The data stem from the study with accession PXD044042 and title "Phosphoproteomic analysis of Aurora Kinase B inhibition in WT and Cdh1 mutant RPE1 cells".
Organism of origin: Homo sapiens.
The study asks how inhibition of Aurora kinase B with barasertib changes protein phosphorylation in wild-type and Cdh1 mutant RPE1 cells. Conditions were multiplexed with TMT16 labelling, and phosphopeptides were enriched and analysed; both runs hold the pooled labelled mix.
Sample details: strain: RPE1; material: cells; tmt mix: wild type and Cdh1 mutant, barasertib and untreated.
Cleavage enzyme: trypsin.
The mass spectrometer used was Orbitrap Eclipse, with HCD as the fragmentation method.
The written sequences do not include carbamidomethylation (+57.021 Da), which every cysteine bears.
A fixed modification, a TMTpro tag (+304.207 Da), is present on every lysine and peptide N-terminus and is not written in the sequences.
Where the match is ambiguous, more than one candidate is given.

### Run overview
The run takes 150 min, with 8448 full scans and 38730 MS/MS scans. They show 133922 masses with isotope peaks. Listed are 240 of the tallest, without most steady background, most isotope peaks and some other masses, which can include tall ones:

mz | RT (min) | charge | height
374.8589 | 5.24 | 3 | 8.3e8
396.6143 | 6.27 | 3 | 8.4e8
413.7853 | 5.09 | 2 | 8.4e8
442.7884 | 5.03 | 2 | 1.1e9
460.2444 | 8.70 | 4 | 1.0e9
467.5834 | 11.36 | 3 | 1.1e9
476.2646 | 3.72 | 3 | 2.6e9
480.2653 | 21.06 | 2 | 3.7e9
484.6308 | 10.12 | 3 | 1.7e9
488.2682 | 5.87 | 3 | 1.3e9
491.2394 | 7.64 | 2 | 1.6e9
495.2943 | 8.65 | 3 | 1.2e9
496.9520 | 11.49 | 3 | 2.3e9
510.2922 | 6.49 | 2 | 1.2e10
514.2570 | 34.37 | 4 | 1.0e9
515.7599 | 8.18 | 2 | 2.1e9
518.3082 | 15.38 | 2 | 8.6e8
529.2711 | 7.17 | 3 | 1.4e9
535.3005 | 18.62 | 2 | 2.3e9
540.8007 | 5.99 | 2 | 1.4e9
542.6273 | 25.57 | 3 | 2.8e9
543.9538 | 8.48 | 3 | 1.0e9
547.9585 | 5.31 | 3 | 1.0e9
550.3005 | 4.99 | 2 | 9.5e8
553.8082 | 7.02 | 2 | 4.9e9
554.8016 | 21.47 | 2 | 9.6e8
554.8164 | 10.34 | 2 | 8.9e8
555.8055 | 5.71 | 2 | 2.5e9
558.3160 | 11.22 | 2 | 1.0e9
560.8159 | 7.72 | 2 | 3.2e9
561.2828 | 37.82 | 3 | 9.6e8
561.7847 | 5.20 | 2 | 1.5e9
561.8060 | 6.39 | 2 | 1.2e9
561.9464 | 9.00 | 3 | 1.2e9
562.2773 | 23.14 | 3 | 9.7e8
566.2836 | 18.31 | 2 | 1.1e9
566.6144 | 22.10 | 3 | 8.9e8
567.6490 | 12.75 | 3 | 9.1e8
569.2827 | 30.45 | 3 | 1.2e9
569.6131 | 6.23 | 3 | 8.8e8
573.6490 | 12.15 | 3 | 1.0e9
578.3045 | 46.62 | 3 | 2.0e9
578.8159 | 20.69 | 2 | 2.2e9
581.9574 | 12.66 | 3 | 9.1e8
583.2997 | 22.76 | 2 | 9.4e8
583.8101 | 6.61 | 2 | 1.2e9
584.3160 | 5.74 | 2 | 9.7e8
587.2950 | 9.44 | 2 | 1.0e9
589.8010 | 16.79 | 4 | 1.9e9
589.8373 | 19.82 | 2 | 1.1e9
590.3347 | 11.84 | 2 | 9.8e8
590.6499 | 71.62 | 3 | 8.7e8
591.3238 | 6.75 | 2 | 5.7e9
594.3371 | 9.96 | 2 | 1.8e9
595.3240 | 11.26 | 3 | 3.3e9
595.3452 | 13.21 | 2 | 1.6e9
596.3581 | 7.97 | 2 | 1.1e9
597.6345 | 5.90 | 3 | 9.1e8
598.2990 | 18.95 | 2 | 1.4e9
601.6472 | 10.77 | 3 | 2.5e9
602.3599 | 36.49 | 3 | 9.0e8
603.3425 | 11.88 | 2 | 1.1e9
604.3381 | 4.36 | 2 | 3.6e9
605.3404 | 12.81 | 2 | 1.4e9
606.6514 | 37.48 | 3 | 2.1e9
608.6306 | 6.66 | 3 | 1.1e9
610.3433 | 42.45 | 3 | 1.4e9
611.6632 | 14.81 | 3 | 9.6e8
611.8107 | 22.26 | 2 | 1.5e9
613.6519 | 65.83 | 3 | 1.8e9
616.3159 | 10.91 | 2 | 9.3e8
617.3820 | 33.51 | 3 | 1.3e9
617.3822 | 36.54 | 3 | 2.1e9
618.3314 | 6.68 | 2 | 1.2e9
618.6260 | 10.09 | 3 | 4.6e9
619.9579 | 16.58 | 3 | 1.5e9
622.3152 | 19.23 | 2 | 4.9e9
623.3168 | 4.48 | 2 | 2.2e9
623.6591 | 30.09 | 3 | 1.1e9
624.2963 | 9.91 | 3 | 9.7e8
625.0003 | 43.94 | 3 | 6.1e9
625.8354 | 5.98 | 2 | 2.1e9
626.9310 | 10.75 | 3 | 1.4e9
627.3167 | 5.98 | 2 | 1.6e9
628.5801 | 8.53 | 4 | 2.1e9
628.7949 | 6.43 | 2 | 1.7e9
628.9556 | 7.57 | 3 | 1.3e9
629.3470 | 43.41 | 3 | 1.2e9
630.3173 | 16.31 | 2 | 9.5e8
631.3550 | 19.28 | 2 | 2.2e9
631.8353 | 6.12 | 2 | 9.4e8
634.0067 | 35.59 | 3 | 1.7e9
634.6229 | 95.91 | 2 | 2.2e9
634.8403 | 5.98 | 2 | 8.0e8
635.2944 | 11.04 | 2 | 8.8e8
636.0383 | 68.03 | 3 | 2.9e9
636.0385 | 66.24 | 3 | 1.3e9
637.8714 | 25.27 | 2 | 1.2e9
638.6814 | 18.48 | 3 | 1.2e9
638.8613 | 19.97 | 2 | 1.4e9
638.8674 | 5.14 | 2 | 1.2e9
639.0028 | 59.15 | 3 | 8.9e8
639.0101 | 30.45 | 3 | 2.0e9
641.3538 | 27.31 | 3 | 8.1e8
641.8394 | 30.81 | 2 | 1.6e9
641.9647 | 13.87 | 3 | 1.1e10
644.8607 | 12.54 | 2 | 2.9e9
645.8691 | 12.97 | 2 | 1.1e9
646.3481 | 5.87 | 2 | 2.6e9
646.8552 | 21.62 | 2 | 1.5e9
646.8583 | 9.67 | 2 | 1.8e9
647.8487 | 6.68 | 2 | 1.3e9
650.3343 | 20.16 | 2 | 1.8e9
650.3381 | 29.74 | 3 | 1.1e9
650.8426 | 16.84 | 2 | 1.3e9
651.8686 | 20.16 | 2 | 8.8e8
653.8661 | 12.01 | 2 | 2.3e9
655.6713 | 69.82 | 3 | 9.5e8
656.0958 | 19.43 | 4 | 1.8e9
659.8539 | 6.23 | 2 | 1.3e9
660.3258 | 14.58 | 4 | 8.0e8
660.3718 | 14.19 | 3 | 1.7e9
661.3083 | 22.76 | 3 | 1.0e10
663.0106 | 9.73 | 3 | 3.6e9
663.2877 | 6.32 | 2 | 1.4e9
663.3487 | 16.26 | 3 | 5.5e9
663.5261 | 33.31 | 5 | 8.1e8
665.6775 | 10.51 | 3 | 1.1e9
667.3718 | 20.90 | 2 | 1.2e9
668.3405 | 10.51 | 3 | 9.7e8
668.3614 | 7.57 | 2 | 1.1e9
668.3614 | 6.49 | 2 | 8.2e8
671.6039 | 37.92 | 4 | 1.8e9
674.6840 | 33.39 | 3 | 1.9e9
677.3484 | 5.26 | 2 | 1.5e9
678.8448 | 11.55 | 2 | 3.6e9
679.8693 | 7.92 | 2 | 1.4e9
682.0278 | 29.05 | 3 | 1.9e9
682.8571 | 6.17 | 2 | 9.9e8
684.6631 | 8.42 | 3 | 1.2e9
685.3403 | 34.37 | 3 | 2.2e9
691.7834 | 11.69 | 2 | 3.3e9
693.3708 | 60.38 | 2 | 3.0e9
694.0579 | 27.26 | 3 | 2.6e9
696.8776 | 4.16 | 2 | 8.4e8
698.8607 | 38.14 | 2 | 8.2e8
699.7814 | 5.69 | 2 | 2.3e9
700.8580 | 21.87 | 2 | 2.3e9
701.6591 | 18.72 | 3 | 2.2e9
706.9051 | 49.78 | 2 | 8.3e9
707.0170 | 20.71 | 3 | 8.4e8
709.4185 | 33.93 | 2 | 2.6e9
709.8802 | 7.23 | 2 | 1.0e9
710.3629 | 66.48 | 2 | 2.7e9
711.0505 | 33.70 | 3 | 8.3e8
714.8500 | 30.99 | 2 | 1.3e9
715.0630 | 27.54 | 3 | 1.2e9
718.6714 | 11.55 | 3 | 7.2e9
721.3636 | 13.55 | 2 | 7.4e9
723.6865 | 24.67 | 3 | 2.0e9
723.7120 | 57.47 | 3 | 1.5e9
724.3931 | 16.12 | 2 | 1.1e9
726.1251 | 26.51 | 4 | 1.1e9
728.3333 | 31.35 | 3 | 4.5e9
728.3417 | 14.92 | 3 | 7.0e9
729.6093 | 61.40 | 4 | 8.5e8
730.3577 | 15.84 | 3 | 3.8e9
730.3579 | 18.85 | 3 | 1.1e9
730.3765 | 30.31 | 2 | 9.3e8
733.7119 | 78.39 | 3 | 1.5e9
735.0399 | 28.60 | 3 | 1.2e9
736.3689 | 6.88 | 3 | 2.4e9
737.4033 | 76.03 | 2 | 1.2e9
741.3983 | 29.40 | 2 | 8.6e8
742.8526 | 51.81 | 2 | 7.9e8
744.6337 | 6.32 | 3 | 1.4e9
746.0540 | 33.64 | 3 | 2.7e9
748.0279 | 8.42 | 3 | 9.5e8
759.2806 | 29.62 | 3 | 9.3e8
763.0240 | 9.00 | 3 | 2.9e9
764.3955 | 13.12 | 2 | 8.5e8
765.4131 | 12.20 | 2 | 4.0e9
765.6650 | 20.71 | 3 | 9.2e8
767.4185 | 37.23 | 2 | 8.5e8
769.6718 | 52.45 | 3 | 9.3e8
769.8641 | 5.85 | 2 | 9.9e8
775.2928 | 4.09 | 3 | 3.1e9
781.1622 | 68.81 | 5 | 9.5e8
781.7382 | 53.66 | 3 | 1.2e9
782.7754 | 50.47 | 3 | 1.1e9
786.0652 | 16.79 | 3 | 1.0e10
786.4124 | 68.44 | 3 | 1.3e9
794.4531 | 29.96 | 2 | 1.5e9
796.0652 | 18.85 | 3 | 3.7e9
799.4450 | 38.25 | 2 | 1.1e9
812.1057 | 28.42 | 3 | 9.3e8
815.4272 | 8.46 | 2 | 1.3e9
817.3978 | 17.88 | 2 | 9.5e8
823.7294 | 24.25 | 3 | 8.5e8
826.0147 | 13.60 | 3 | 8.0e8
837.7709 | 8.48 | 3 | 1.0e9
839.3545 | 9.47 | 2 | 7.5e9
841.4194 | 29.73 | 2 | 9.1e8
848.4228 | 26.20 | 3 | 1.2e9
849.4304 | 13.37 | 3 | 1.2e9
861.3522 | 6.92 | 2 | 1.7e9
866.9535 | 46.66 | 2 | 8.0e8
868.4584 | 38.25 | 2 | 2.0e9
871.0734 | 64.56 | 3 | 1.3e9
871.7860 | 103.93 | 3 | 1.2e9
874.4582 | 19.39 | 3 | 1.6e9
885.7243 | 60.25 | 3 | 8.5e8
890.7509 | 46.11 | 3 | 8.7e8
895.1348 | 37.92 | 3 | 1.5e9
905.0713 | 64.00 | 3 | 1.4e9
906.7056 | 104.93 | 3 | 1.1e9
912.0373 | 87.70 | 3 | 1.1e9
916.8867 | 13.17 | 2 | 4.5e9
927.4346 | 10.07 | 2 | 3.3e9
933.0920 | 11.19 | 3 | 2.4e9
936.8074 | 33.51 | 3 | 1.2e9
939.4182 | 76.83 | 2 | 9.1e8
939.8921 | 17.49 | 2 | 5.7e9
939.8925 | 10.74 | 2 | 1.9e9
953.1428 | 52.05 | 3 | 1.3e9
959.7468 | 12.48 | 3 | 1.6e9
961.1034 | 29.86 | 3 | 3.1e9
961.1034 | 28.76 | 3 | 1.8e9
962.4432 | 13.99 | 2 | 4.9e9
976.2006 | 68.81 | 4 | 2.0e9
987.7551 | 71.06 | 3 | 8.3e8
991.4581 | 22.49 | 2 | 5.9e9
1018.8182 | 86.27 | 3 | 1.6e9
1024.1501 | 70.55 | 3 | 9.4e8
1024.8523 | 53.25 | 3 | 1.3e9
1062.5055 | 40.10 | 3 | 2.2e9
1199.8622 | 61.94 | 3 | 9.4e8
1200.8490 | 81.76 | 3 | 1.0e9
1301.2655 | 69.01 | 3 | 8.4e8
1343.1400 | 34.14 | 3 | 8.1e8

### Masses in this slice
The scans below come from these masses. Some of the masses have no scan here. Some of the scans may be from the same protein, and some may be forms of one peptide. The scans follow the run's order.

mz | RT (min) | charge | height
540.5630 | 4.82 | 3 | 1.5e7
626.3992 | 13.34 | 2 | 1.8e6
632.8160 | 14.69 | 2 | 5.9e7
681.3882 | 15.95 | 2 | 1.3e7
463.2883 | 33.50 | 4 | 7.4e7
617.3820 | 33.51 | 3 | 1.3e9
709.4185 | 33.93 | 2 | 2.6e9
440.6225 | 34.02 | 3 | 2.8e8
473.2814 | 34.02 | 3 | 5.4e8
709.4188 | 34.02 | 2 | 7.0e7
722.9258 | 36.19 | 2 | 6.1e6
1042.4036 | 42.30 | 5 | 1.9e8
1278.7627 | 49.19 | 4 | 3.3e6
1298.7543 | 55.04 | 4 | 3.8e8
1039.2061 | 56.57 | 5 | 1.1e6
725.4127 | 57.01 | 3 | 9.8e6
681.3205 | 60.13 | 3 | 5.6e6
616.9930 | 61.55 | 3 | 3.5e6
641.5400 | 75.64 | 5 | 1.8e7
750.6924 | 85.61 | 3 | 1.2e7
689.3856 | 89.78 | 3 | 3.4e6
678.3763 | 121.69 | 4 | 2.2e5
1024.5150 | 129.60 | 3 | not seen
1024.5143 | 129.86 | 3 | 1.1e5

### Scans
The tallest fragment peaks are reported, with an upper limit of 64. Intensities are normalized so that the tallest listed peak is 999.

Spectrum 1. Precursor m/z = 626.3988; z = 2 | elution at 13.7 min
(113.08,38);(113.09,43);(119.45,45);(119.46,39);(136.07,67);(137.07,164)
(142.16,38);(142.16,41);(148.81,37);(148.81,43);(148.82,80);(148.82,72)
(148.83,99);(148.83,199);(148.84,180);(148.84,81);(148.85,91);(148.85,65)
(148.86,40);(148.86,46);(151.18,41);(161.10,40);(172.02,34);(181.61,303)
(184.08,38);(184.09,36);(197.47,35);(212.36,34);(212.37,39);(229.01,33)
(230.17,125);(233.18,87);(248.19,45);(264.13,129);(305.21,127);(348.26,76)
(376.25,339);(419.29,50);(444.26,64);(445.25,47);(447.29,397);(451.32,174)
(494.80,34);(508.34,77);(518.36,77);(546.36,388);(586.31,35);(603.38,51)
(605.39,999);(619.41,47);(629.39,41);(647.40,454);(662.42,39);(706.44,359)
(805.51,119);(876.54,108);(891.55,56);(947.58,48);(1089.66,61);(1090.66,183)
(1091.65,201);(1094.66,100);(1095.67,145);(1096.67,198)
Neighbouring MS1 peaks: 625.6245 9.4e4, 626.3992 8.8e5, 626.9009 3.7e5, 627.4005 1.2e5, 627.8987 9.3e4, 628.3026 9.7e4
Fragment annotation:
m/z 305.21: tag ion
m/z 348.26: a1
m/z 376.25: b1
m/z 419.29: a2
m/z 447.29: b2
m/z 451.32: y1
m/z 508.34: y2
m/z 518.36: a3
m/z 546.36: b3
m/z 605.39: y3
m/z 619.41: a4
m/z 629.39: b4-H2O
m/z 647.40: b4
m/z 706.44: y4
m/z 805.51: y5
m/z 876.54: y6
Best match: AAVTPGK
Confidence in the match: almost certain
Protein: Nucleolin (NCL, P19338)

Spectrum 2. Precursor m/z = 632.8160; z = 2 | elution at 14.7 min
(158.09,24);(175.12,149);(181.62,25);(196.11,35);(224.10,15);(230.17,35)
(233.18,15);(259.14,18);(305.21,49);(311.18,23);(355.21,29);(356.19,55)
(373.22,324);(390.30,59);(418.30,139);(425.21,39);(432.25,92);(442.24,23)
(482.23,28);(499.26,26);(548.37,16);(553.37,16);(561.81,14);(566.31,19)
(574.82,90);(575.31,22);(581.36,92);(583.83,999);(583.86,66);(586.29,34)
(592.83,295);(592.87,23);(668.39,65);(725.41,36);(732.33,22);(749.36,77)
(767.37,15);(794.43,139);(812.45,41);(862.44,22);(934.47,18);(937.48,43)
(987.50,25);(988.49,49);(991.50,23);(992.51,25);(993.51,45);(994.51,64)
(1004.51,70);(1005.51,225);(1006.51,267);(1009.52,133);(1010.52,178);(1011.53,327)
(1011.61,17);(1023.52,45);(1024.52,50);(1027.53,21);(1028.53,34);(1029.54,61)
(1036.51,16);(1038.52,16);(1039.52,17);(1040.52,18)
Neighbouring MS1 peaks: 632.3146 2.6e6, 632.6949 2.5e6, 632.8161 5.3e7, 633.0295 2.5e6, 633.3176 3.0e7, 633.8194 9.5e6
Fragment annotation:
m/z 158.09: y1-NH3
m/z 175.12: y1
m/z 259.14: y2-NH3
m/z 305.21: tag ion
m/z 355.21: y3-H2O
m/z 356.19: y3-NH3
m/z 373.22: y3
m/z 390.30: a1
m/z 418.30: b1
m/z 442.24: y4-H3PO4
m/z 499.26: y5-H3PO4
m/z 553.37: a2
m/z 581.36: b2
m/z 583.83: p-H3PO4^2+
m/z 586.29: y6-H3PO4
m/z 668.39: b3
m/z 725.41: b4
m/z 749.36: y7-H3PO4
m/z 794.43: b5-H3PO4
Best match: LYSGS[Phospho]PTR
Confidence in the match: almost certain
Protein: GATOR2 complex protein WDR59 (WDR59, Q6PJI9)

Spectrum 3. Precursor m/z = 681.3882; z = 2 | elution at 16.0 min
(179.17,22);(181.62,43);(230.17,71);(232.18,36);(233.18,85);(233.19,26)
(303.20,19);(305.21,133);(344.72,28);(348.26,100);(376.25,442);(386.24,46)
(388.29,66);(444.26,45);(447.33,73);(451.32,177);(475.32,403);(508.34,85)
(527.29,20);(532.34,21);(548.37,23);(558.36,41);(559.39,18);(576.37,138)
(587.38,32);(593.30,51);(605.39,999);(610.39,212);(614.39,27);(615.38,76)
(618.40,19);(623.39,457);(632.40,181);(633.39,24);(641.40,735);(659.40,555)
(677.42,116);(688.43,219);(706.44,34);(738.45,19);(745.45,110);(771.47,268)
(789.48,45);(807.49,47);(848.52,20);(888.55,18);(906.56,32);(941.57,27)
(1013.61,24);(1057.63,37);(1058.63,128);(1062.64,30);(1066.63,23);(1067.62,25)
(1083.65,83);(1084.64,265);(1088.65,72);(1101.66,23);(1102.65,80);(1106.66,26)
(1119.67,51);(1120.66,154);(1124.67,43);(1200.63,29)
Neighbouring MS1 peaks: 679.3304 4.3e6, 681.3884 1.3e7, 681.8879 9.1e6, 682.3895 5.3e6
Fragment annotation:
m/z 305.21: tag ion
m/z 344.72: y4-H3PO4^2+
m/z 348.26: a1
m/z 376.25: b1
m/z 447.33: a2
m/z 451.32: y1
m/z 475.32: b2
m/z 508.34: y2
m/z 548.37: a3
m/z 558.36: b3-H2O
m/z 576.37: b3
m/z 587.38: y3-H2O
m/z 605.39: y3
m/z 632.40: p-H3PO4^2+
m/z 659.40: b4-H3PO4
m/z 688.43: y4-H3PO4
m/z 789.48: y5-H3PO4
m/z 888.55: y6-H3PO4
Best match: AVTT[Phospho]PGK
Confidence in the match: almost certain
Protein: Nucleolin (NCL, P19338)

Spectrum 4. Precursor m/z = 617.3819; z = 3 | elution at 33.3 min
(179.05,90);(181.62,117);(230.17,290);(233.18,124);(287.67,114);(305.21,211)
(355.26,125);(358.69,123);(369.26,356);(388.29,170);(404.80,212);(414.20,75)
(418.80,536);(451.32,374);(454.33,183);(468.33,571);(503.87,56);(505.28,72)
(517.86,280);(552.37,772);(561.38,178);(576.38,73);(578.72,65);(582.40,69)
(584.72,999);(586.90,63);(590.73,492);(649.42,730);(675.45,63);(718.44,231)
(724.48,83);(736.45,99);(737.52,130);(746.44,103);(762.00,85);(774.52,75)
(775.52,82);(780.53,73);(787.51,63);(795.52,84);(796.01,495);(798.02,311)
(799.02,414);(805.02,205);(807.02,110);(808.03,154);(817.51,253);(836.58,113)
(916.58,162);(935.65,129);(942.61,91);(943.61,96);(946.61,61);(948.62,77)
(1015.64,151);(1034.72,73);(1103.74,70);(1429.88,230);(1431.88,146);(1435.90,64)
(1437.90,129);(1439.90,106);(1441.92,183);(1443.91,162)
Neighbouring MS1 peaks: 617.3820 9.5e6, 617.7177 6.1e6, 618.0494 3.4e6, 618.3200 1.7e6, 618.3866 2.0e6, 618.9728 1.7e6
Fragment annotation:
m/z 305.21: tag ion
m/z 369.26: b1^2+
m/z 418.80: b2^2+
m/z 451.32: y1
m/z 468.33: b3^2+
m/z 517.86: b4^2+
m/z 584.72: p-H3PO4^3+
m/z 649.42: y3
m/z 718.44: y4-H3PO4
m/z 737.52: b1
m/z 817.51: y5-H3PO4
m/z 836.58: b2
m/z 916.58: y6-H3PO4
m/z 935.65: b3
m/z 1015.64: y7-H3PO4
m/z 1034.72: b4
m/z 1103.74: b5-H3PO4
Best match: KVVVS[Phospho]PTK
Confidence in the match: almost certain
Protein: Nucleolin (NCL, P19338)

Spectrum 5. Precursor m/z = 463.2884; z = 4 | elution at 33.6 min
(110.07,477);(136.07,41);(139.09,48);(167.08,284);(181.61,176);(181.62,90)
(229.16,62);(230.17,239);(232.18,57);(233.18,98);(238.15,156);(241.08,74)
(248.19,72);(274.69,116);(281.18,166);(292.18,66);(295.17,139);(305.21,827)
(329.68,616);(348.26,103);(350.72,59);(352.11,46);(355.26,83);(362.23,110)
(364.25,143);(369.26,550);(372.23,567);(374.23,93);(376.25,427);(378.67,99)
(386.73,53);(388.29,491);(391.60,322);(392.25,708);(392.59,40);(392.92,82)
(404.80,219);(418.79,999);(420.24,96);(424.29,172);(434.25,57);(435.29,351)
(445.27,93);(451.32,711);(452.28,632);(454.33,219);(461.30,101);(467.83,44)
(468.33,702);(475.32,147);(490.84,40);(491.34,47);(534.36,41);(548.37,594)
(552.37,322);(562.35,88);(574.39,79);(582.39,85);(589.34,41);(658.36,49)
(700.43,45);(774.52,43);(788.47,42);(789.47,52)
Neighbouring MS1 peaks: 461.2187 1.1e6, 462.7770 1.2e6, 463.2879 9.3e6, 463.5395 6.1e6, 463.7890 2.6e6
Same neutral mass as scan 4, in a different charge state and at about the same time. Recurring here: that scan's b1^2+, b2^2+, b3^2+ and y1.
Fragment annotation:
m/z 305.21: tag ion
m/z 369.26: b1^2+
m/z 418.79: b2^2+
m/z 451.32: y1
m/z 468.33: b3^2+
m/z 534.36: y2-H2O
m/z 552.37: y2
Best match: KVVVS[Phospho]PTK
Confidence in the match: highly likely
Protein: Nucleolin (NCL, P19338)

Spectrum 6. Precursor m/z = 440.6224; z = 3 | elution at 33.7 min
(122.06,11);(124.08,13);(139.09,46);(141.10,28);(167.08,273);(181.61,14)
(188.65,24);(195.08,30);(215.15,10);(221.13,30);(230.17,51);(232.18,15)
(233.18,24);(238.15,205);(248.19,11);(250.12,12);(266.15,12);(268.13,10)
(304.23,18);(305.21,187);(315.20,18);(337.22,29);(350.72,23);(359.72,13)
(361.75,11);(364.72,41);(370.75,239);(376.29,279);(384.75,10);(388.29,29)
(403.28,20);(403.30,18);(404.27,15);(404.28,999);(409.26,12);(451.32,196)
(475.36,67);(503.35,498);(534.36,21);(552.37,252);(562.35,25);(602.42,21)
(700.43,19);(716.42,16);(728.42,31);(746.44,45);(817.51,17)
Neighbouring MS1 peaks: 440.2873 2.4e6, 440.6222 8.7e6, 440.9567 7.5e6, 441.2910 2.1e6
Fragment annotation:
m/z 139.09: int(S[Dehydrated]P-CO)
m/z 167.08: int(S[Dehydrated]P)
m/z 250.12: int(S[Dehydrated]PT-H2O)
m/z 266.15: int(VS[Dehydrated]P)
m/z 268.13: int(S[Dehydrated]PT)
m/z 305.21: tag ion
m/z 350.72: y4-H2O^2+
m/z 359.72: y4^2+
m/z 376.29: a1
m/z 404.28: b1
m/z 409.26: y5^2+
m/z 451.32: y1
m/z 475.36: a2
m/z 503.35: b2
m/z 534.36: y2-H2O
m/z 552.37: y2
m/z 602.42: b3
m/z 700.43: y4-H2O
m/z 817.51: y5
Best match: VVVS[Dehydrated]PTK
Confidence in the match: highly likely
Protein: Nucleolin (NCL, P19338)

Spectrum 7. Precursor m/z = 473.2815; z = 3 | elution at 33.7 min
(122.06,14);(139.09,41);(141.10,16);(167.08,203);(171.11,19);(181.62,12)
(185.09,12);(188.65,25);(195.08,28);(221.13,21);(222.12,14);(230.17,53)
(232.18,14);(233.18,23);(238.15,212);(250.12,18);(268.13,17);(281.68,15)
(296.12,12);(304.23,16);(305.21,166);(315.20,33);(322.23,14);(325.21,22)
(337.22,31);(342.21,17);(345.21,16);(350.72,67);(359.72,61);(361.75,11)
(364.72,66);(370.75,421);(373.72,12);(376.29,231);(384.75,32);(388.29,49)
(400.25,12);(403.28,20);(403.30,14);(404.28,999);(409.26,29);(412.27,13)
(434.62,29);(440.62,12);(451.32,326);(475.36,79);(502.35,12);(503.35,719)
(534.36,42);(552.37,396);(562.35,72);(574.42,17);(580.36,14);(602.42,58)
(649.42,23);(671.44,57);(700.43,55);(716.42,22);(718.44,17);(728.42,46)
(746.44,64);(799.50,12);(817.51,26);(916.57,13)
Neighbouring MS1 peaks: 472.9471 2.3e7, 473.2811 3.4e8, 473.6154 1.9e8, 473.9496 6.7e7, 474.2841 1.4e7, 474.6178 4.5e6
Against scan 4, this peptide measures about 432.30 Da lighter. The peaks in common include that scan's y1 and y3. Moved by the same mass: scan 4's b2 to 404.28 (b1 here), b3 to 503.35 (b2 here), b4 to 602.42 (b3 here).
Fragment annotation:
m/z 305.21: tag ion
m/z 325.21: y3^2+
m/z 359.72: y4-H3PO4^2+
m/z 376.29: a1
m/z 404.28: b1
m/z 409.26: y5-H3PO4^2+
m/z 440.62: p-H3PO4^3+
m/z 451.32: y1
m/z 475.36: a2
m/z 503.35: b2
m/z 534.36: y2-H2O
m/z 552.37: y2
m/z 574.42: a3
m/z 602.42: b3
m/z 649.42: y3
m/z 671.44: b4-H3PO4
m/z 718.44: y4-H3PO4
m/z 817.51: y5-H3PO4
m/z 916.57: y6-H3PO4
Best match: VVVS[Phospho]PTK
Confidence in the match: almost certain
Protein: Nucleolin (NCL, P19338)

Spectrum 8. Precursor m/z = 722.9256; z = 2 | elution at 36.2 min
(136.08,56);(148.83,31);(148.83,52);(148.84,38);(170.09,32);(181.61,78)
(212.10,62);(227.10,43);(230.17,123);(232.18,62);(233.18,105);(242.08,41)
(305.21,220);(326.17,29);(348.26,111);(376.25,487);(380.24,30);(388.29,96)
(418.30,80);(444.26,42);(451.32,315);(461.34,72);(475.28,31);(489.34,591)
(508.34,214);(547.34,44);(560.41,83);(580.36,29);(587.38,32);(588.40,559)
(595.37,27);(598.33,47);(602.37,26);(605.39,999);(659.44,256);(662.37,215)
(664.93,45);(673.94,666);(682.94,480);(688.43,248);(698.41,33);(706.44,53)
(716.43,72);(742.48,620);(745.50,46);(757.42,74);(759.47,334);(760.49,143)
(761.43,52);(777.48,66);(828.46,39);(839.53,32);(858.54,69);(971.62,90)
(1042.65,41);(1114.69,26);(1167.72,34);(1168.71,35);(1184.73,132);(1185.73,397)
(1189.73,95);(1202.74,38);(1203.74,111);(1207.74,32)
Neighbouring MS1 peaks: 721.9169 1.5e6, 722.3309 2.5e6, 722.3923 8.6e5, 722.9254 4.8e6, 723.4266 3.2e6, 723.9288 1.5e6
Fragment annotation:
m/z 305.21: tag ion
m/z 348.26: a1
m/z 376.25: b1
m/z 380.24: y5-H3PO4^2+
m/z 451.32: y1
m/z 461.34: a2
m/z 489.34: b2
m/z 508.34: y2
m/z 560.41: a3
m/z 587.38: y3-H2O
m/z 588.40: b3
m/z 605.39: y3
m/z 659.44: b4
m/z 673.94: p-H3PO4^2+
m/z 688.43: y4-H3PO4
m/z 742.48: b5-H3PO4
m/z 759.47: y5-H3PO4
m/z 839.53: b6-H3PO4
m/z 858.54: y6-H3PO4
m/z 971.62: y7-H3PO4
Best match: ALVAT[Phospho]PGK
Confidence in the match: almost certain
Protein: Nucleolin (NCL, P19338)

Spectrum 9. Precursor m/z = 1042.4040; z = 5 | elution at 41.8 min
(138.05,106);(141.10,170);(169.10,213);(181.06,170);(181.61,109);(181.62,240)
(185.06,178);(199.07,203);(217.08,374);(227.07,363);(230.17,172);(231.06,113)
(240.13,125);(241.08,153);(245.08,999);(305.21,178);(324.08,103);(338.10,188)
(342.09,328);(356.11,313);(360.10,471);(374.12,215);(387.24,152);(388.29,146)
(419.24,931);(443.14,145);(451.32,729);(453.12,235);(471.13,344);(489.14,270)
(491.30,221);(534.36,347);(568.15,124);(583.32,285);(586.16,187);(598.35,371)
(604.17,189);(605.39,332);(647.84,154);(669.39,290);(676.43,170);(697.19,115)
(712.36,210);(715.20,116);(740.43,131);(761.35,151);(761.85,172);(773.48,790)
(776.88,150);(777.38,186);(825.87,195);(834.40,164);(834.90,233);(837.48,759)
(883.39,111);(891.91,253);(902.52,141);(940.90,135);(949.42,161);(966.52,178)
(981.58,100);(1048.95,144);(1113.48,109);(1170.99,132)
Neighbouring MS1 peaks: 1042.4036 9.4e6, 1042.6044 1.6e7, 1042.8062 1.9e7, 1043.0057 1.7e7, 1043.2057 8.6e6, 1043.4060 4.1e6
Fragment annotation:
m/z 240.13: int(PAA)
m/z 305.21: tag ion
m/z 342.09: int(EDD-H2O)
m/z 356.11: int(DEE-H2O)
m/z 360.10: int(EDD)
m/z 374.12: int(DEE)
m/z 387.24: y5-CH4SO^2+
m/z 419.24: y5^2+
m/z 451.32: y1
m/z 489.14: int(EEDD)
m/z 491.30: b3^2+
m/z 534.36: y2-CH4SO
m/z 583.32: b5-H3PO4^2+
m/z 598.35: y2
m/z 605.39: y3-CH4SO
m/z 647.84: b6-H3PO4^2+
m/z 669.39: y3
m/z 676.43: y4-CH4SO
m/z 712.36: b7-H3PO4^2+
m/z 740.43: y4
m/z 761.35: b7^2+
m/z 761.85: b7^2+ 13C
m/z 773.48: y5-CH4SO
m/z 776.88: b8-H3PO4^2+
m/z 777.38: b8-H3PO4^2+ 13C
m/z 825.87: b8^2+
m/z 834.40: b9-H3PO4^2+
m/z 834.90: b9-H3PO4^2+ 13C
m/z 837.48: y5
m/z 883.39: b9^2+
m/z 891.91: b10-H3PO4^2+
m/z 902.52: y6-CH4SO
m/z 940.90: b10^2+
m/z 949.42: b11-H3PO4^2+
m/z 966.52: y6
m/z 981.58: b3
Best match: KEDS[Phospho]DEEEDDDS[Phospho]EEDEEDDEDEDEDEDEIEPAAM[Oxidation]K
Confidence in the match: highly likely
Protein: Nucleolin (NCL, P19338)

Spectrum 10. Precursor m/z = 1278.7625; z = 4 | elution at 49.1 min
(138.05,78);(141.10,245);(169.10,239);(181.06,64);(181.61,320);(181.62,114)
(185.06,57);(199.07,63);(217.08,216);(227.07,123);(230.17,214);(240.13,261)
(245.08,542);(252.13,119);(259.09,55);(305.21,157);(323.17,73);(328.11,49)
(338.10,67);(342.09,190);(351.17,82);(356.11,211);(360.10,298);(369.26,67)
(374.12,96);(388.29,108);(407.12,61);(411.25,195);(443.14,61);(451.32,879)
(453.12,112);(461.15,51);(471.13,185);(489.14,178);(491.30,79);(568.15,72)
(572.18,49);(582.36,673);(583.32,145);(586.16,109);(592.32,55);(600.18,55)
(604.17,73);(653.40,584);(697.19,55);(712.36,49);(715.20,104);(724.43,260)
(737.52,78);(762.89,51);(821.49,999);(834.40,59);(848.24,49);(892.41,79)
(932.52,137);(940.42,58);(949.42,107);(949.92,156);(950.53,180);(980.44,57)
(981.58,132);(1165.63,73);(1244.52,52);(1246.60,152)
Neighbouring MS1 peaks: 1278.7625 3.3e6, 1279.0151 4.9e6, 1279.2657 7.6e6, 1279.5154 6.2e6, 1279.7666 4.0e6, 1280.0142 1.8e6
Relative to scan 9, the neutral mass is about 95.96 Da lighter. Shared peaks include that scan's b3, b3^2+ and y1.
Fragment annotation:
m/z 141.10: int(PA-CO)
m/z 169.10: int(PA)
m/z 199.07: int(SE-H2O)
m/z 217.08: int(SE)
m/z 227.07: int(ED-H2O)
m/z 240.13: int(PAA)
m/z 245.08: int(ED)
m/z 259.09: int(EE)
m/z 305.21: tag ion
m/z 342.09: int(EDD-H2O)
m/z 356.11: int(DEE-H2O)
m/z 360.10: int(EDD)
m/z 369.26: b1^2+
m/z 374.12: int(DEE)
m/z 411.25: y5^2+
m/z 451.32: y1
m/z 461.15: int(DSEE)
m/z 489.14: int(EEDD)
m/z 491.30: b3^2+
m/z 582.36: y2
m/z 583.32: b5-H3PO4^2+
m/z 653.40: y3
m/z 712.36: b7-H3PO4^2+
m/z 724.43: y4
m/z 737.52: b1
m/z 821.49: y5
m/z 834.40: b9-H3PO4^2+
m/z 932.52: y6-H2O
m/z 949.42: b11-H3PO4^2+
m/z 949.92: b11-H3PO4^2+ 13C
m/z 950.53: y6
m/z 981.58: b3
m/z 1165.63: b5-H3PO4
Best match: KEDS[Phospho]DEEEDDDSEEDEEDDEDEDEDEDEIEPAAMK
Confidence in the match: highly likely
Protein: Nucleolin (NCL, P19338)

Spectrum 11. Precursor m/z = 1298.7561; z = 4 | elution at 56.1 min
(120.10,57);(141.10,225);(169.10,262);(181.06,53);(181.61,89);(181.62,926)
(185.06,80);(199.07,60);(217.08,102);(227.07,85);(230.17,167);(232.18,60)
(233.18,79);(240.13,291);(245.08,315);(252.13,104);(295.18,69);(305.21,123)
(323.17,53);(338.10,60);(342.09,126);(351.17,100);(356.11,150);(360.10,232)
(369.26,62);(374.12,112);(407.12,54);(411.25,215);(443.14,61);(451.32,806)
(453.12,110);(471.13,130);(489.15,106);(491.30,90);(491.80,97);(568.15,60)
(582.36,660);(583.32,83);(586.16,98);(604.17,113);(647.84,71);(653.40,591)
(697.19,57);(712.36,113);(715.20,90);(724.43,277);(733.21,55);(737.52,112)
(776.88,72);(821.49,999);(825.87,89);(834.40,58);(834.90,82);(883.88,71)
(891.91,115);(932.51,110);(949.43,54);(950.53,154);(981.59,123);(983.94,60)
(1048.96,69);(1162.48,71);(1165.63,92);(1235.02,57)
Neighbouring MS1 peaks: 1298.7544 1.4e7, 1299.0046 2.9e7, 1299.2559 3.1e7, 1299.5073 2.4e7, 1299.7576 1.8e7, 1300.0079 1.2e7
Compared with scan 10, the neutral mass is about 79.97 Da heavier. The peaks in common include that scan's b3^2+, y1, y2, y3, y4, y5, y5^2+ and y6.
Fragment annotation:
m/z 141.10: int(PA-CO)
m/z 169.10: int(PA)
m/z 217.08: int(ED-CO)
m/z 227.07: int(ED-H2O)
m/z 240.13: int(PAA)
m/z 245.08: int(ED)
m/z 305.21: tag ion
m/z 342.09: int(EDD-H2O)
m/z 356.11: int(DEE-H2O)
m/z 360.10: int(EDD)
m/z 369.26: b1^2+
m/z 374.12: int(DEE)
m/z 411.25: y5^2+
m/z 451.32: y1
m/z 489.15: int(EEDD)
m/z 491.30: b3^2+
m/z 491.80: b3^2+ 13C
m/z 582.36: y2
m/z 583.32: b5-H3PO4^2+
m/z 647.84: b6-H3PO4^2+
m/z 653.40: y3
m/z 712.36: b7-H3PO4^2+
m/z 724.43: y4
m/z 737.52: b1
m/z 776.88: b8-H3PO4^2+
m/z 821.49: y5
m/z 825.87: b8^2+
m/z 834.40: b9-H3PO4^2+
m/z 834.90: b9-H3PO4^2+ 13C
m/z 891.91: b10-H3PO4^2+
m/z 932.51: y6-H2O
m/z 949.43: b11-H3PO4^2+
m/z 950.53: y6
m/z 981.59: b3
m/z 1165.63: b5-H3PO4
Best match: KEDS[Phospho]DEEEDDDS[Phospho]EEDEEDDEDEDEDEDEIEPAAMK
Confidence in the match: highly likely
Protein: Nucleolin (NCL, P19338)

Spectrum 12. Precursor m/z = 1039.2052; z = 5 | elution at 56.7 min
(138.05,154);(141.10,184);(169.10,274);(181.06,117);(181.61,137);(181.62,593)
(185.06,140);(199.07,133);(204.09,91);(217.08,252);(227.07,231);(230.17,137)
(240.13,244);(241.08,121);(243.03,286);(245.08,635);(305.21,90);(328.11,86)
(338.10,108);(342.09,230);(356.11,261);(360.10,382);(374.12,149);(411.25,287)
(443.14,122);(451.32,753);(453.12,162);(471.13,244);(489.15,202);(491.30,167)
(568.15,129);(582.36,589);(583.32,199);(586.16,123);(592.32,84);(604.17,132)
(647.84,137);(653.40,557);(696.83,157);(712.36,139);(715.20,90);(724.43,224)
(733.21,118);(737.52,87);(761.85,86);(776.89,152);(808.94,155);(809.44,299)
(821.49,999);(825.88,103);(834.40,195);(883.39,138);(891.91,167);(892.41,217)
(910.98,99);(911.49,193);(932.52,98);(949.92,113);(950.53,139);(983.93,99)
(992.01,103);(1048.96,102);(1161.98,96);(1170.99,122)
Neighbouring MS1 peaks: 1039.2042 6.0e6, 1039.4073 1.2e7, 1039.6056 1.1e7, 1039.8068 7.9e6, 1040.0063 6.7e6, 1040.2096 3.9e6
Same neutral mass as scan 11, in a different charge state. The peaks in common include scan 11's b3^2+, y1, y2, y3, y4, y5, y5^2+ and y6.
Fragment annotation:
m/z 141.10: int(PA-CO)
m/z 169.10: int(PA)
m/z 217.08: int(ED-CO)
m/z 227.07: int(ED-H2O)
m/z 240.13: int(PAA)
m/z 245.08: int(ED)
m/z 305.21: tag ion
m/z 342.09: int(EDD-H2O)
m/z 356.11: int(DEE-H2O)
m/z 360.10: int(EDD)
m/z 374.12: int(DEE)
m/z 411.25: y5^2+
m/z 451.32: y1
m/z 489.15: int(EEDD)
m/z 491.30: b3^2+
m/z 582.36: y2
m/z 583.32: b5-H3PO4^2+
m/z 647.84: b6-H3PO4^2+
m/z 653.40: y3
m/z 696.83: b6^2+
m/z 712.36: b7-H3PO4^2+
m/z 724.43: y4
m/z 737.52: b1
m/z 776.89: b8-H3PO4^2+
m/z 821.49: y5
m/z 834.40: b9-H3PO4^2+
m/z 883.39: b9^2+
m/z 891.91: b10-H3PO4^2+
m/z 892.41: b10-H3PO4^2+ 13C
m/z 932.52: y6-H2O
m/z 950.53: y6
Best match: KEDS[Phospho]DEEEDDDS[Phospho]EEDEEDDEDEDEDEDEIEPAAMK
Confidence in the match: highly likely
Protein: Nucleolin (NCL, P19338)

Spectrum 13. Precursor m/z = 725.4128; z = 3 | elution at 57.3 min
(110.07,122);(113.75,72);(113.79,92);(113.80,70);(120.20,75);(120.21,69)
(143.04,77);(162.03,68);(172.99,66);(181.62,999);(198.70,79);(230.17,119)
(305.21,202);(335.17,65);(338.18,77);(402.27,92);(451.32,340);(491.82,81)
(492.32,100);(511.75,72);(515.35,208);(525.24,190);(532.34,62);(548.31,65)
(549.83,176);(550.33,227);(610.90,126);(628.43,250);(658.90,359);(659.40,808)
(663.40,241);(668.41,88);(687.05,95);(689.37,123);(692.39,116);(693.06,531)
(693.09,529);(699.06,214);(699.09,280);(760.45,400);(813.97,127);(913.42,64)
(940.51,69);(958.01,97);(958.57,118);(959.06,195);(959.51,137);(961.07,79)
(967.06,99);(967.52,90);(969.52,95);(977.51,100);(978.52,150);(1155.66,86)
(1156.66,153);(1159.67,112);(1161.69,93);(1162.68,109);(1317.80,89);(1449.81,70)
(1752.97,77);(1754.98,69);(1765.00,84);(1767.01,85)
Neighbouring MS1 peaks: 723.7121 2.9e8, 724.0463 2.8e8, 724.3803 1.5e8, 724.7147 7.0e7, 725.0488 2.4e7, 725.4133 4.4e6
Fragment annotation: nothing assigned
Best match: unidentified

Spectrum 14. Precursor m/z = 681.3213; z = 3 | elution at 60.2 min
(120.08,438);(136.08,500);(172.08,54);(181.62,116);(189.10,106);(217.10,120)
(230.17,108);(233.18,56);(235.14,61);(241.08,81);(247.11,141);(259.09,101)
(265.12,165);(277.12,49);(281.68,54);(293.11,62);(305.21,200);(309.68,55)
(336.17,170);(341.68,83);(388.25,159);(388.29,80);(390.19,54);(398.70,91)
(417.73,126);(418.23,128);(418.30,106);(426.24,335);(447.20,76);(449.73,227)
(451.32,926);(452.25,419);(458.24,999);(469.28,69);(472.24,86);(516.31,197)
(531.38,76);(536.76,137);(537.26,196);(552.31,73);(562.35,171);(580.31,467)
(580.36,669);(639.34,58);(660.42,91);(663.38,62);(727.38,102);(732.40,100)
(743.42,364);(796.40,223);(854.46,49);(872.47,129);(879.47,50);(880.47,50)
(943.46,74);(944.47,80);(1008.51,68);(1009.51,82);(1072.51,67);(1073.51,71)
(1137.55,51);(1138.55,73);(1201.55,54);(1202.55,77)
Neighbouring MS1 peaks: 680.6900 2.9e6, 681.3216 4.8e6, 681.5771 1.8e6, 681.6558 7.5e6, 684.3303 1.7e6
Fragment annotation:
m/z 120.08: imm(F)
m/z 136.08: imm(Y)
m/z 241.08: int(EE-H2O)
m/z 259.09: int(EE)
m/z 265.12: int(EY-CO)
m/z 277.12: int(FE)
m/z 281.68: y2-H2O^2+
m/z 293.11: int(EY)
m/z 305.21: tag ion
m/z 451.32: y1
m/z 452.25: b1
m/z 516.31: b2-CH4SO
m/z 552.31: a2
m/z 562.35: y2-H2O
m/z 580.31: b2
m/z 580.36: y2
m/z 663.38: b3-CH4SO
m/z 727.38: b3
m/z 743.42: y3
m/z 796.40: b4-H3PO4
m/z 854.46: y4-H2O
m/z 872.47: y4
m/z 943.46: b5-H3PO4
m/z 944.47: b5-H3PO4 13C
m/z 1072.51: b6-H3PO4
m/z 1073.51: b6-H3PO4 13C
m/z 1201.55: b7-H3PO4
m/z 1202.55: b7-H3PO4 13C
Best match: M[Oxidation]QFS[Phospho]FEEYEK
Confidence in the match: almost certain
Protein: IQ motif and SEC7 domain-containing protein 2 (IQSEC2, Q5JU85)

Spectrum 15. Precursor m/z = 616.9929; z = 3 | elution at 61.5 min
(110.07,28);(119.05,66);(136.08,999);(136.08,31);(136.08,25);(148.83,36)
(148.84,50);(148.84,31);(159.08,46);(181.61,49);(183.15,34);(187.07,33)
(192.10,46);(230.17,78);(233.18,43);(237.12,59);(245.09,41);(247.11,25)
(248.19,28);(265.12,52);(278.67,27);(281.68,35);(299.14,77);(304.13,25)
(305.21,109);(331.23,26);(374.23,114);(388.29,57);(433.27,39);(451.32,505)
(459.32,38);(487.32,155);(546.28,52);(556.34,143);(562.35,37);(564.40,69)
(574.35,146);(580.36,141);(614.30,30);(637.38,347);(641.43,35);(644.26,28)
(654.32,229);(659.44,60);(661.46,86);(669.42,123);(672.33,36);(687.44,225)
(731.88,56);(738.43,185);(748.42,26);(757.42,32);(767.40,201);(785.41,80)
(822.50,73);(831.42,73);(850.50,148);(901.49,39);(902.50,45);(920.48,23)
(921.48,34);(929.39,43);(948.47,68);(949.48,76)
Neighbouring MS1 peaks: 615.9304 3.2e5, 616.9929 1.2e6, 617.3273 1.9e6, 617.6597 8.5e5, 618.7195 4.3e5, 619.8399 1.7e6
Fragment annotation:
m/z 136.08: imm(Y)
m/z 159.08: int(TG)
m/z 187.07: int(GE)
m/z 237.12: int(YT-CO)
m/z 247.11: int(YT-H2O)
m/z 265.12: int(YT)
m/z 281.68: y2-H2O^2+
m/z 305.21: tag ion
m/z 451.32: y1
m/z 487.32: b2-H3PO4
m/z 562.35: y2-H2O
m/z 574.35: b3-H3PO4
m/z 580.36: y2
m/z 637.38: y3
m/z 654.32: b3-H2O
m/z 672.33: b3
m/z 687.44: b4-H3PO4
m/z 738.43: y4
m/z 757.42: a4
m/z 767.40: b4-H2O
m/z 785.41: b4
m/z 850.50: b5-H3PO4
m/z 901.49: y5
m/z 902.50: y5 13C
m/z 920.48: a5
m/z 948.47: b5
m/z 949.48: b5 13C
Best match: S[Phospho]ISLYYTGEK
Confidence in the match: almost certain
Protein: Nucleolin (NCL, P19338)

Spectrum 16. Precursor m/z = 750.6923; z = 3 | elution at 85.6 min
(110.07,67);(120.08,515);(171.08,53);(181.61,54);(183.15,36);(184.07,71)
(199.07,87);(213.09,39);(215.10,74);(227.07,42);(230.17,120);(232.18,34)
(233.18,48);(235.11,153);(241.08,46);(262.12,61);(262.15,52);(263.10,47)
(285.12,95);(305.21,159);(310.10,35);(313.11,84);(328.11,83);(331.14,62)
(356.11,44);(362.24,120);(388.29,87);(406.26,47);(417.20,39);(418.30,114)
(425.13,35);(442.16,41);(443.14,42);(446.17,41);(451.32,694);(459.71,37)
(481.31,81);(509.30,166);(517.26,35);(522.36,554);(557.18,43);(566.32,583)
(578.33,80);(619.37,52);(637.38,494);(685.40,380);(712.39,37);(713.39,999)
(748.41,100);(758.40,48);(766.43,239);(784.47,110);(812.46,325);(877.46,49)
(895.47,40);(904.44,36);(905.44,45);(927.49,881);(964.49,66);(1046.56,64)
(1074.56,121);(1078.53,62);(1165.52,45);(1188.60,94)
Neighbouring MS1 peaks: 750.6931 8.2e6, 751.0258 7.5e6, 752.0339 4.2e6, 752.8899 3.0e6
Fragment annotation:
m/z 120.08: imm(F)
m/z 215.10: int(VD)
m/z 235.11: int(DF-CO)
m/z 262.12: int(FN)
m/z 263.10: int(DF)
m/z 305.21: tag ion
m/z 362.24: b1
m/z 451.32: y1
m/z 481.31: a2
m/z 509.30: b2
m/z 522.36: y2
m/z 566.32: b3
m/z 619.37: y3-H2O
m/z 637.38: y3
m/z 685.40: a4
m/z 713.39: b4
m/z 748.41: y4-H2O
m/z 766.43: y4
m/z 784.47: a5
m/z 812.46: b5
m/z 877.46: y5-H2O
m/z 895.47: y5
m/z 927.49: b6
m/z 964.49: y6-H3PO4
m/z 1046.56: a7
m/z 1074.56: b7
m/z 1078.53: y7-H3PO4
m/z 1188.60: b8
Best match: GFGFVDFNS[Phospho]EEDAK
Confidence in the match: almost certain
Protein: Nucleolin (NCL, P19338)

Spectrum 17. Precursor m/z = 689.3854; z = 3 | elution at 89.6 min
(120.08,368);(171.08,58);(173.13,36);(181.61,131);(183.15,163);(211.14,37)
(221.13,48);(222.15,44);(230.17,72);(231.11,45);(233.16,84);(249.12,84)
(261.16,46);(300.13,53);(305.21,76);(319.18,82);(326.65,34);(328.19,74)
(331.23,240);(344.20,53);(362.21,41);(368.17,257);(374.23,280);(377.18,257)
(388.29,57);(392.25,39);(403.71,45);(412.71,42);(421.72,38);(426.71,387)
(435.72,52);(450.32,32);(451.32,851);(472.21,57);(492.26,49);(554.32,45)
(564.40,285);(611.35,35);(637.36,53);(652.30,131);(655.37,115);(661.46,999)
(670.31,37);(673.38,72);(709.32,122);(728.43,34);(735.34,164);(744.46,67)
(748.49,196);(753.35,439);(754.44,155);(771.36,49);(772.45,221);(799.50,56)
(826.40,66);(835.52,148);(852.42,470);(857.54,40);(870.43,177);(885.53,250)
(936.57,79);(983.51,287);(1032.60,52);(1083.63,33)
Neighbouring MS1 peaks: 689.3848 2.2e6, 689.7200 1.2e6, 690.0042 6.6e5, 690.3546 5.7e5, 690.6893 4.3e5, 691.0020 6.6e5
Fragment annotation:
m/z 120.08: imm(F)
m/z 183.15: int(PI-CO)
m/z 211.14: int(PI)
m/z 221.13: int(FT-CO)
m/z 231.11: int(FT-H2O)
m/z 233.16: int(LF-CO)
m/z 249.12: int(FT)
m/z 261.16: int(LF)
m/z 305.21: tag ion
m/z 331.23: y3^2+
m/z 344.20: int(LFT-H2O)
m/z 362.21: int(LFT)
m/z 451.32: y1
m/z 472.21: b1
m/z 564.40: y2
m/z 652.30: b3-H2O
m/z 661.46: y3
m/z 670.31: b3
m/z 673.38: b4-H3PO4
m/z 748.49: y4
m/z 753.35: b4-H2O
m/z 771.36: b4
m/z 772.45: b5-H3PO4
m/z 835.52: y5
m/z 852.42: b5-H2O
m/z 870.43: b5
m/z 885.53: b6-H3PO4
m/z 936.57: y6
m/z 983.51: b6
m/z 1032.60: b7-H3PO4
m/z 1083.63: y7
Best match: S[Phospho]PTTVLFTSSPIK
Confidence in the match: almost certain
Protein: DNA-binding protein RFX7 (RFX7, Q2KHR2)

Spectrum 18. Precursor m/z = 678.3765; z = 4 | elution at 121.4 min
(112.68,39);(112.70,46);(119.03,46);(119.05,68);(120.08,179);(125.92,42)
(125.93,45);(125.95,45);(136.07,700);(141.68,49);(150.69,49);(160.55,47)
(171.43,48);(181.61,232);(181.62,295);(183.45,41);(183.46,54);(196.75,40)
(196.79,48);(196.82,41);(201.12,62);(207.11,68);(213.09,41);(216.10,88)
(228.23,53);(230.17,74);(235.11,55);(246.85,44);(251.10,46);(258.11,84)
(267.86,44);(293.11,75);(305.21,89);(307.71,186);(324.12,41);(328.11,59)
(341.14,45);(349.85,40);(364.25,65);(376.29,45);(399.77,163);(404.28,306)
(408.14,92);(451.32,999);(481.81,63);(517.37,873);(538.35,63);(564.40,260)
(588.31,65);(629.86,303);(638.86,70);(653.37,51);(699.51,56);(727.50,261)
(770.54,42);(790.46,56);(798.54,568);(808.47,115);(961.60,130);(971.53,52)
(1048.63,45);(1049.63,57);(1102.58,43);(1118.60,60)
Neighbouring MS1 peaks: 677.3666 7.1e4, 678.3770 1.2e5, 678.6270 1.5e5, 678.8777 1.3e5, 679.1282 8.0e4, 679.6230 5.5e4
Fragment annotation:
m/z 120.08: imm(F)
m/z 136.07: imm(Y)
m/z 201.12: int(TV)
m/z 207.11: int(AY-CO)
m/z 216.10: int(SQ)
m/z 235.11: int(AY)
m/z 251.10: int(YS)
m/z 258.11: int(QE)
m/z 293.11: int(YE)
m/z 305.21: tag ion
m/z 376.29: a1
m/z 404.28: b1
m/z 408.14: int(YED)
m/z 451.32: y1
m/z 517.37: b2
m/z 564.40: y2
m/z 699.51: a4
m/z 727.50: b4
m/z 770.54: a5
m/z 790.46: y4-H2O
m/z 798.54: b5
m/z 808.47: y4
m/z 961.60: b6
m/z 971.53: y5
m/z 1048.63: b7
m/z 1049.63: b7 13C
m/z 1118.60: y6
Best match: VLPLAYSQETVSFYEDLK
Confidence in the match: almost certain
Protein: Multiple inositol polyphosphate phosphatase 1 (MINPP1, Q9UNW1)

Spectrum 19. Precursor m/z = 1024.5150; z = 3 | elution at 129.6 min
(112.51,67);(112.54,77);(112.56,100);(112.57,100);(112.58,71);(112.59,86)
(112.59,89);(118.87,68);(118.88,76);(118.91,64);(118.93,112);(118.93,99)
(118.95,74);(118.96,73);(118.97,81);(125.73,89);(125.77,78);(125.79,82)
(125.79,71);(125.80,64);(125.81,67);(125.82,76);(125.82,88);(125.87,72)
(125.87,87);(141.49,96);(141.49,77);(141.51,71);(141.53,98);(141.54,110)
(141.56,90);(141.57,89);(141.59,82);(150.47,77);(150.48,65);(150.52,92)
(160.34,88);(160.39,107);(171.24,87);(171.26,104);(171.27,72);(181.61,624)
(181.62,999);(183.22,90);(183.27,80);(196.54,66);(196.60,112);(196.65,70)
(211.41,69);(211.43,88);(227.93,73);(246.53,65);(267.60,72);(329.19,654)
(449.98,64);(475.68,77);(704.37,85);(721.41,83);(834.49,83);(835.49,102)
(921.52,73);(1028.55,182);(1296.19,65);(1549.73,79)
Fragment annotation:
m/z 329.19: y3
m/z 704.37: y6
m/z 721.41: b4
m/z 834.49: b5
m/z 921.52: b6
m/z 1028.55: y9
Best match: LSSELSGS[Phospho]INDLNTLDPNLLFDPGR
Confidence in the match: about even
Runners-up: LSSELSGSINDLNT[Phospho]LDPNLLFDPGR [less likely]; LSSELS[Phospho]GSINDLNTLDPNLLFDPGR [less likely]
The peaks do not settle the modification site.
Protein: DNA-binding protein RFX7 (RFX7, Q2KHR2)

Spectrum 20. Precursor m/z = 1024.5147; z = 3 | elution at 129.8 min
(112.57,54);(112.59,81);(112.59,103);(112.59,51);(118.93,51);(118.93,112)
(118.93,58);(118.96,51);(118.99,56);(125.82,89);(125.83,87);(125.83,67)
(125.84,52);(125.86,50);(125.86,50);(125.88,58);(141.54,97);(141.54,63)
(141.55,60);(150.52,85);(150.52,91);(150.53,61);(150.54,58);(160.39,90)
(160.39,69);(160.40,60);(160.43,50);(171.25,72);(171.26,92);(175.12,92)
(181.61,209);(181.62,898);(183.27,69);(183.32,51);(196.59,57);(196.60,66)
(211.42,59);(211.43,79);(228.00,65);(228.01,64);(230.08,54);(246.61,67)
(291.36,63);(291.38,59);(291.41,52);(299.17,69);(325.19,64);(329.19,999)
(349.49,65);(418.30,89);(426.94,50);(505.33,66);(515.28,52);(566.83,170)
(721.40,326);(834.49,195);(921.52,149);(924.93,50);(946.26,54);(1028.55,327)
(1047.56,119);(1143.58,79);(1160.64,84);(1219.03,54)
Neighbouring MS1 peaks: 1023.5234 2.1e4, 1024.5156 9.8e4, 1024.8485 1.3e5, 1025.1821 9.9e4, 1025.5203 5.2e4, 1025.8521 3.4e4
Fragment annotation:
m/z 175.12: y1
m/z 325.19: int(PNL)
m/z 329.19: y3
m/z 418.30: b1
m/z 505.33: b2
m/z 721.40: b4
m/z 834.49: b5
m/z 921.52: b6
m/z 1028.55: y9
m/z 1047.56: b8-H3PO4
m/z 1143.58: y10
m/z 1160.64: b9-H3PO4
Best match: LSSELSGS[Phospho]INDLNTLDPNLLFDPGR
Confidence in the match: more likely than not
Runners-up: LSSELSGSINDLNT[Phospho]LDPNLLFDPGR [less likely]
The peaks do not settle the modification site.
Protein: DNA-binding protein RFX7 (RFX7, Q2KHR2)

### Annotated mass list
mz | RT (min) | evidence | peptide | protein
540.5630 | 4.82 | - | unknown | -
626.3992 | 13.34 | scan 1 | AAVTPGK | NCL
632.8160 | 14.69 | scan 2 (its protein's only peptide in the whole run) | LYSGS[Phospho]PTR | WDR59 (rests on one peptide)
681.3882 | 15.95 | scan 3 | AVTT[Phospho]PGK | NCL
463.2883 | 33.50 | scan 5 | KVVVS[Phospho]PTK | NCL
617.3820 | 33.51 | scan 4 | KVVVS[Phospho]PTK | NCL
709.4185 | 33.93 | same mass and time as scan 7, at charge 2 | VVVS[Phospho]PTK | NCL
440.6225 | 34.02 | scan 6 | VVVS[Dehydrated]PTK | NCL
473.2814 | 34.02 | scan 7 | VVVS[Phospho]PTK | NCL
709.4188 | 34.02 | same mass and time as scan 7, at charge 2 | VVVS[Phospho]PTK | NCL
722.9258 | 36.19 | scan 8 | ALVAT[Phospho]PGK | NCL
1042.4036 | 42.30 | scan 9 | KEDS[Phospho]DEEEDDDS[Phospho]EEDEEDDEDEDEDEDEIEPAAM[Oxidation]K | NCL
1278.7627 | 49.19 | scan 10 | KEDS[Phospho]DEEEDDDSEEDEEDDEDEDEDEDEIEPAAMK | NCL
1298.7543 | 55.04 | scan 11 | KEDS[Phospho]DEEEDDDS[Phospho]EEDEEDDEDEDEDEDEIEPAAMK | NCL
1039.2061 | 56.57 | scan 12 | KEDS[Phospho]DEEEDDDS[Phospho]EEDEEDDEDEDEDEDEIEPAAMK | NCL
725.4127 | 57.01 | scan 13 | unknown | -
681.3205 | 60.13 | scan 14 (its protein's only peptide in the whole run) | M[Oxidation]QFS[Phospho]FEEYEK | IQSEC2 (rests on one peptide)
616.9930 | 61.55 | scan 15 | S[Phospho]ISLYYTGEK | NCL
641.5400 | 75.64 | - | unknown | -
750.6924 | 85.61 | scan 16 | GFGFVDFNS[Phospho]EEDAK | NCL
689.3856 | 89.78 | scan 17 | S[Phospho]PTTVLFTSSPIK | RFX7
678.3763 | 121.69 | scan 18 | VLPLAYSQETVSFYEDLK | MINPP1
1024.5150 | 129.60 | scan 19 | LSSELSGS[Phospho]INDLNTLDPNLLFDPGR (site uncertain) | RFX7
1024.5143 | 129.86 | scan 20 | LSSELSGS[Phospho]INDLNTLDPNLLFDPGR (site uncertain) | RFX7

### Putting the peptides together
- Scans 1, 3, 4, 5, 6, 7, 8, 9, 10, 11, 12, 15 and 16: 8 peptides of Nucleolin (NCL, P19338). These scans cover residues 63-70, 81-87, 103-109, 117-124, 142-176, 458-467 and 611-624 of its 710 residues.
- Scans 17, 19 and 20: 2 peptides of DNA-binding protein RFX7 (RFX7, Q2KHR2). These scans cover residues 446-458 and 1386-1410 of its 1460 residues.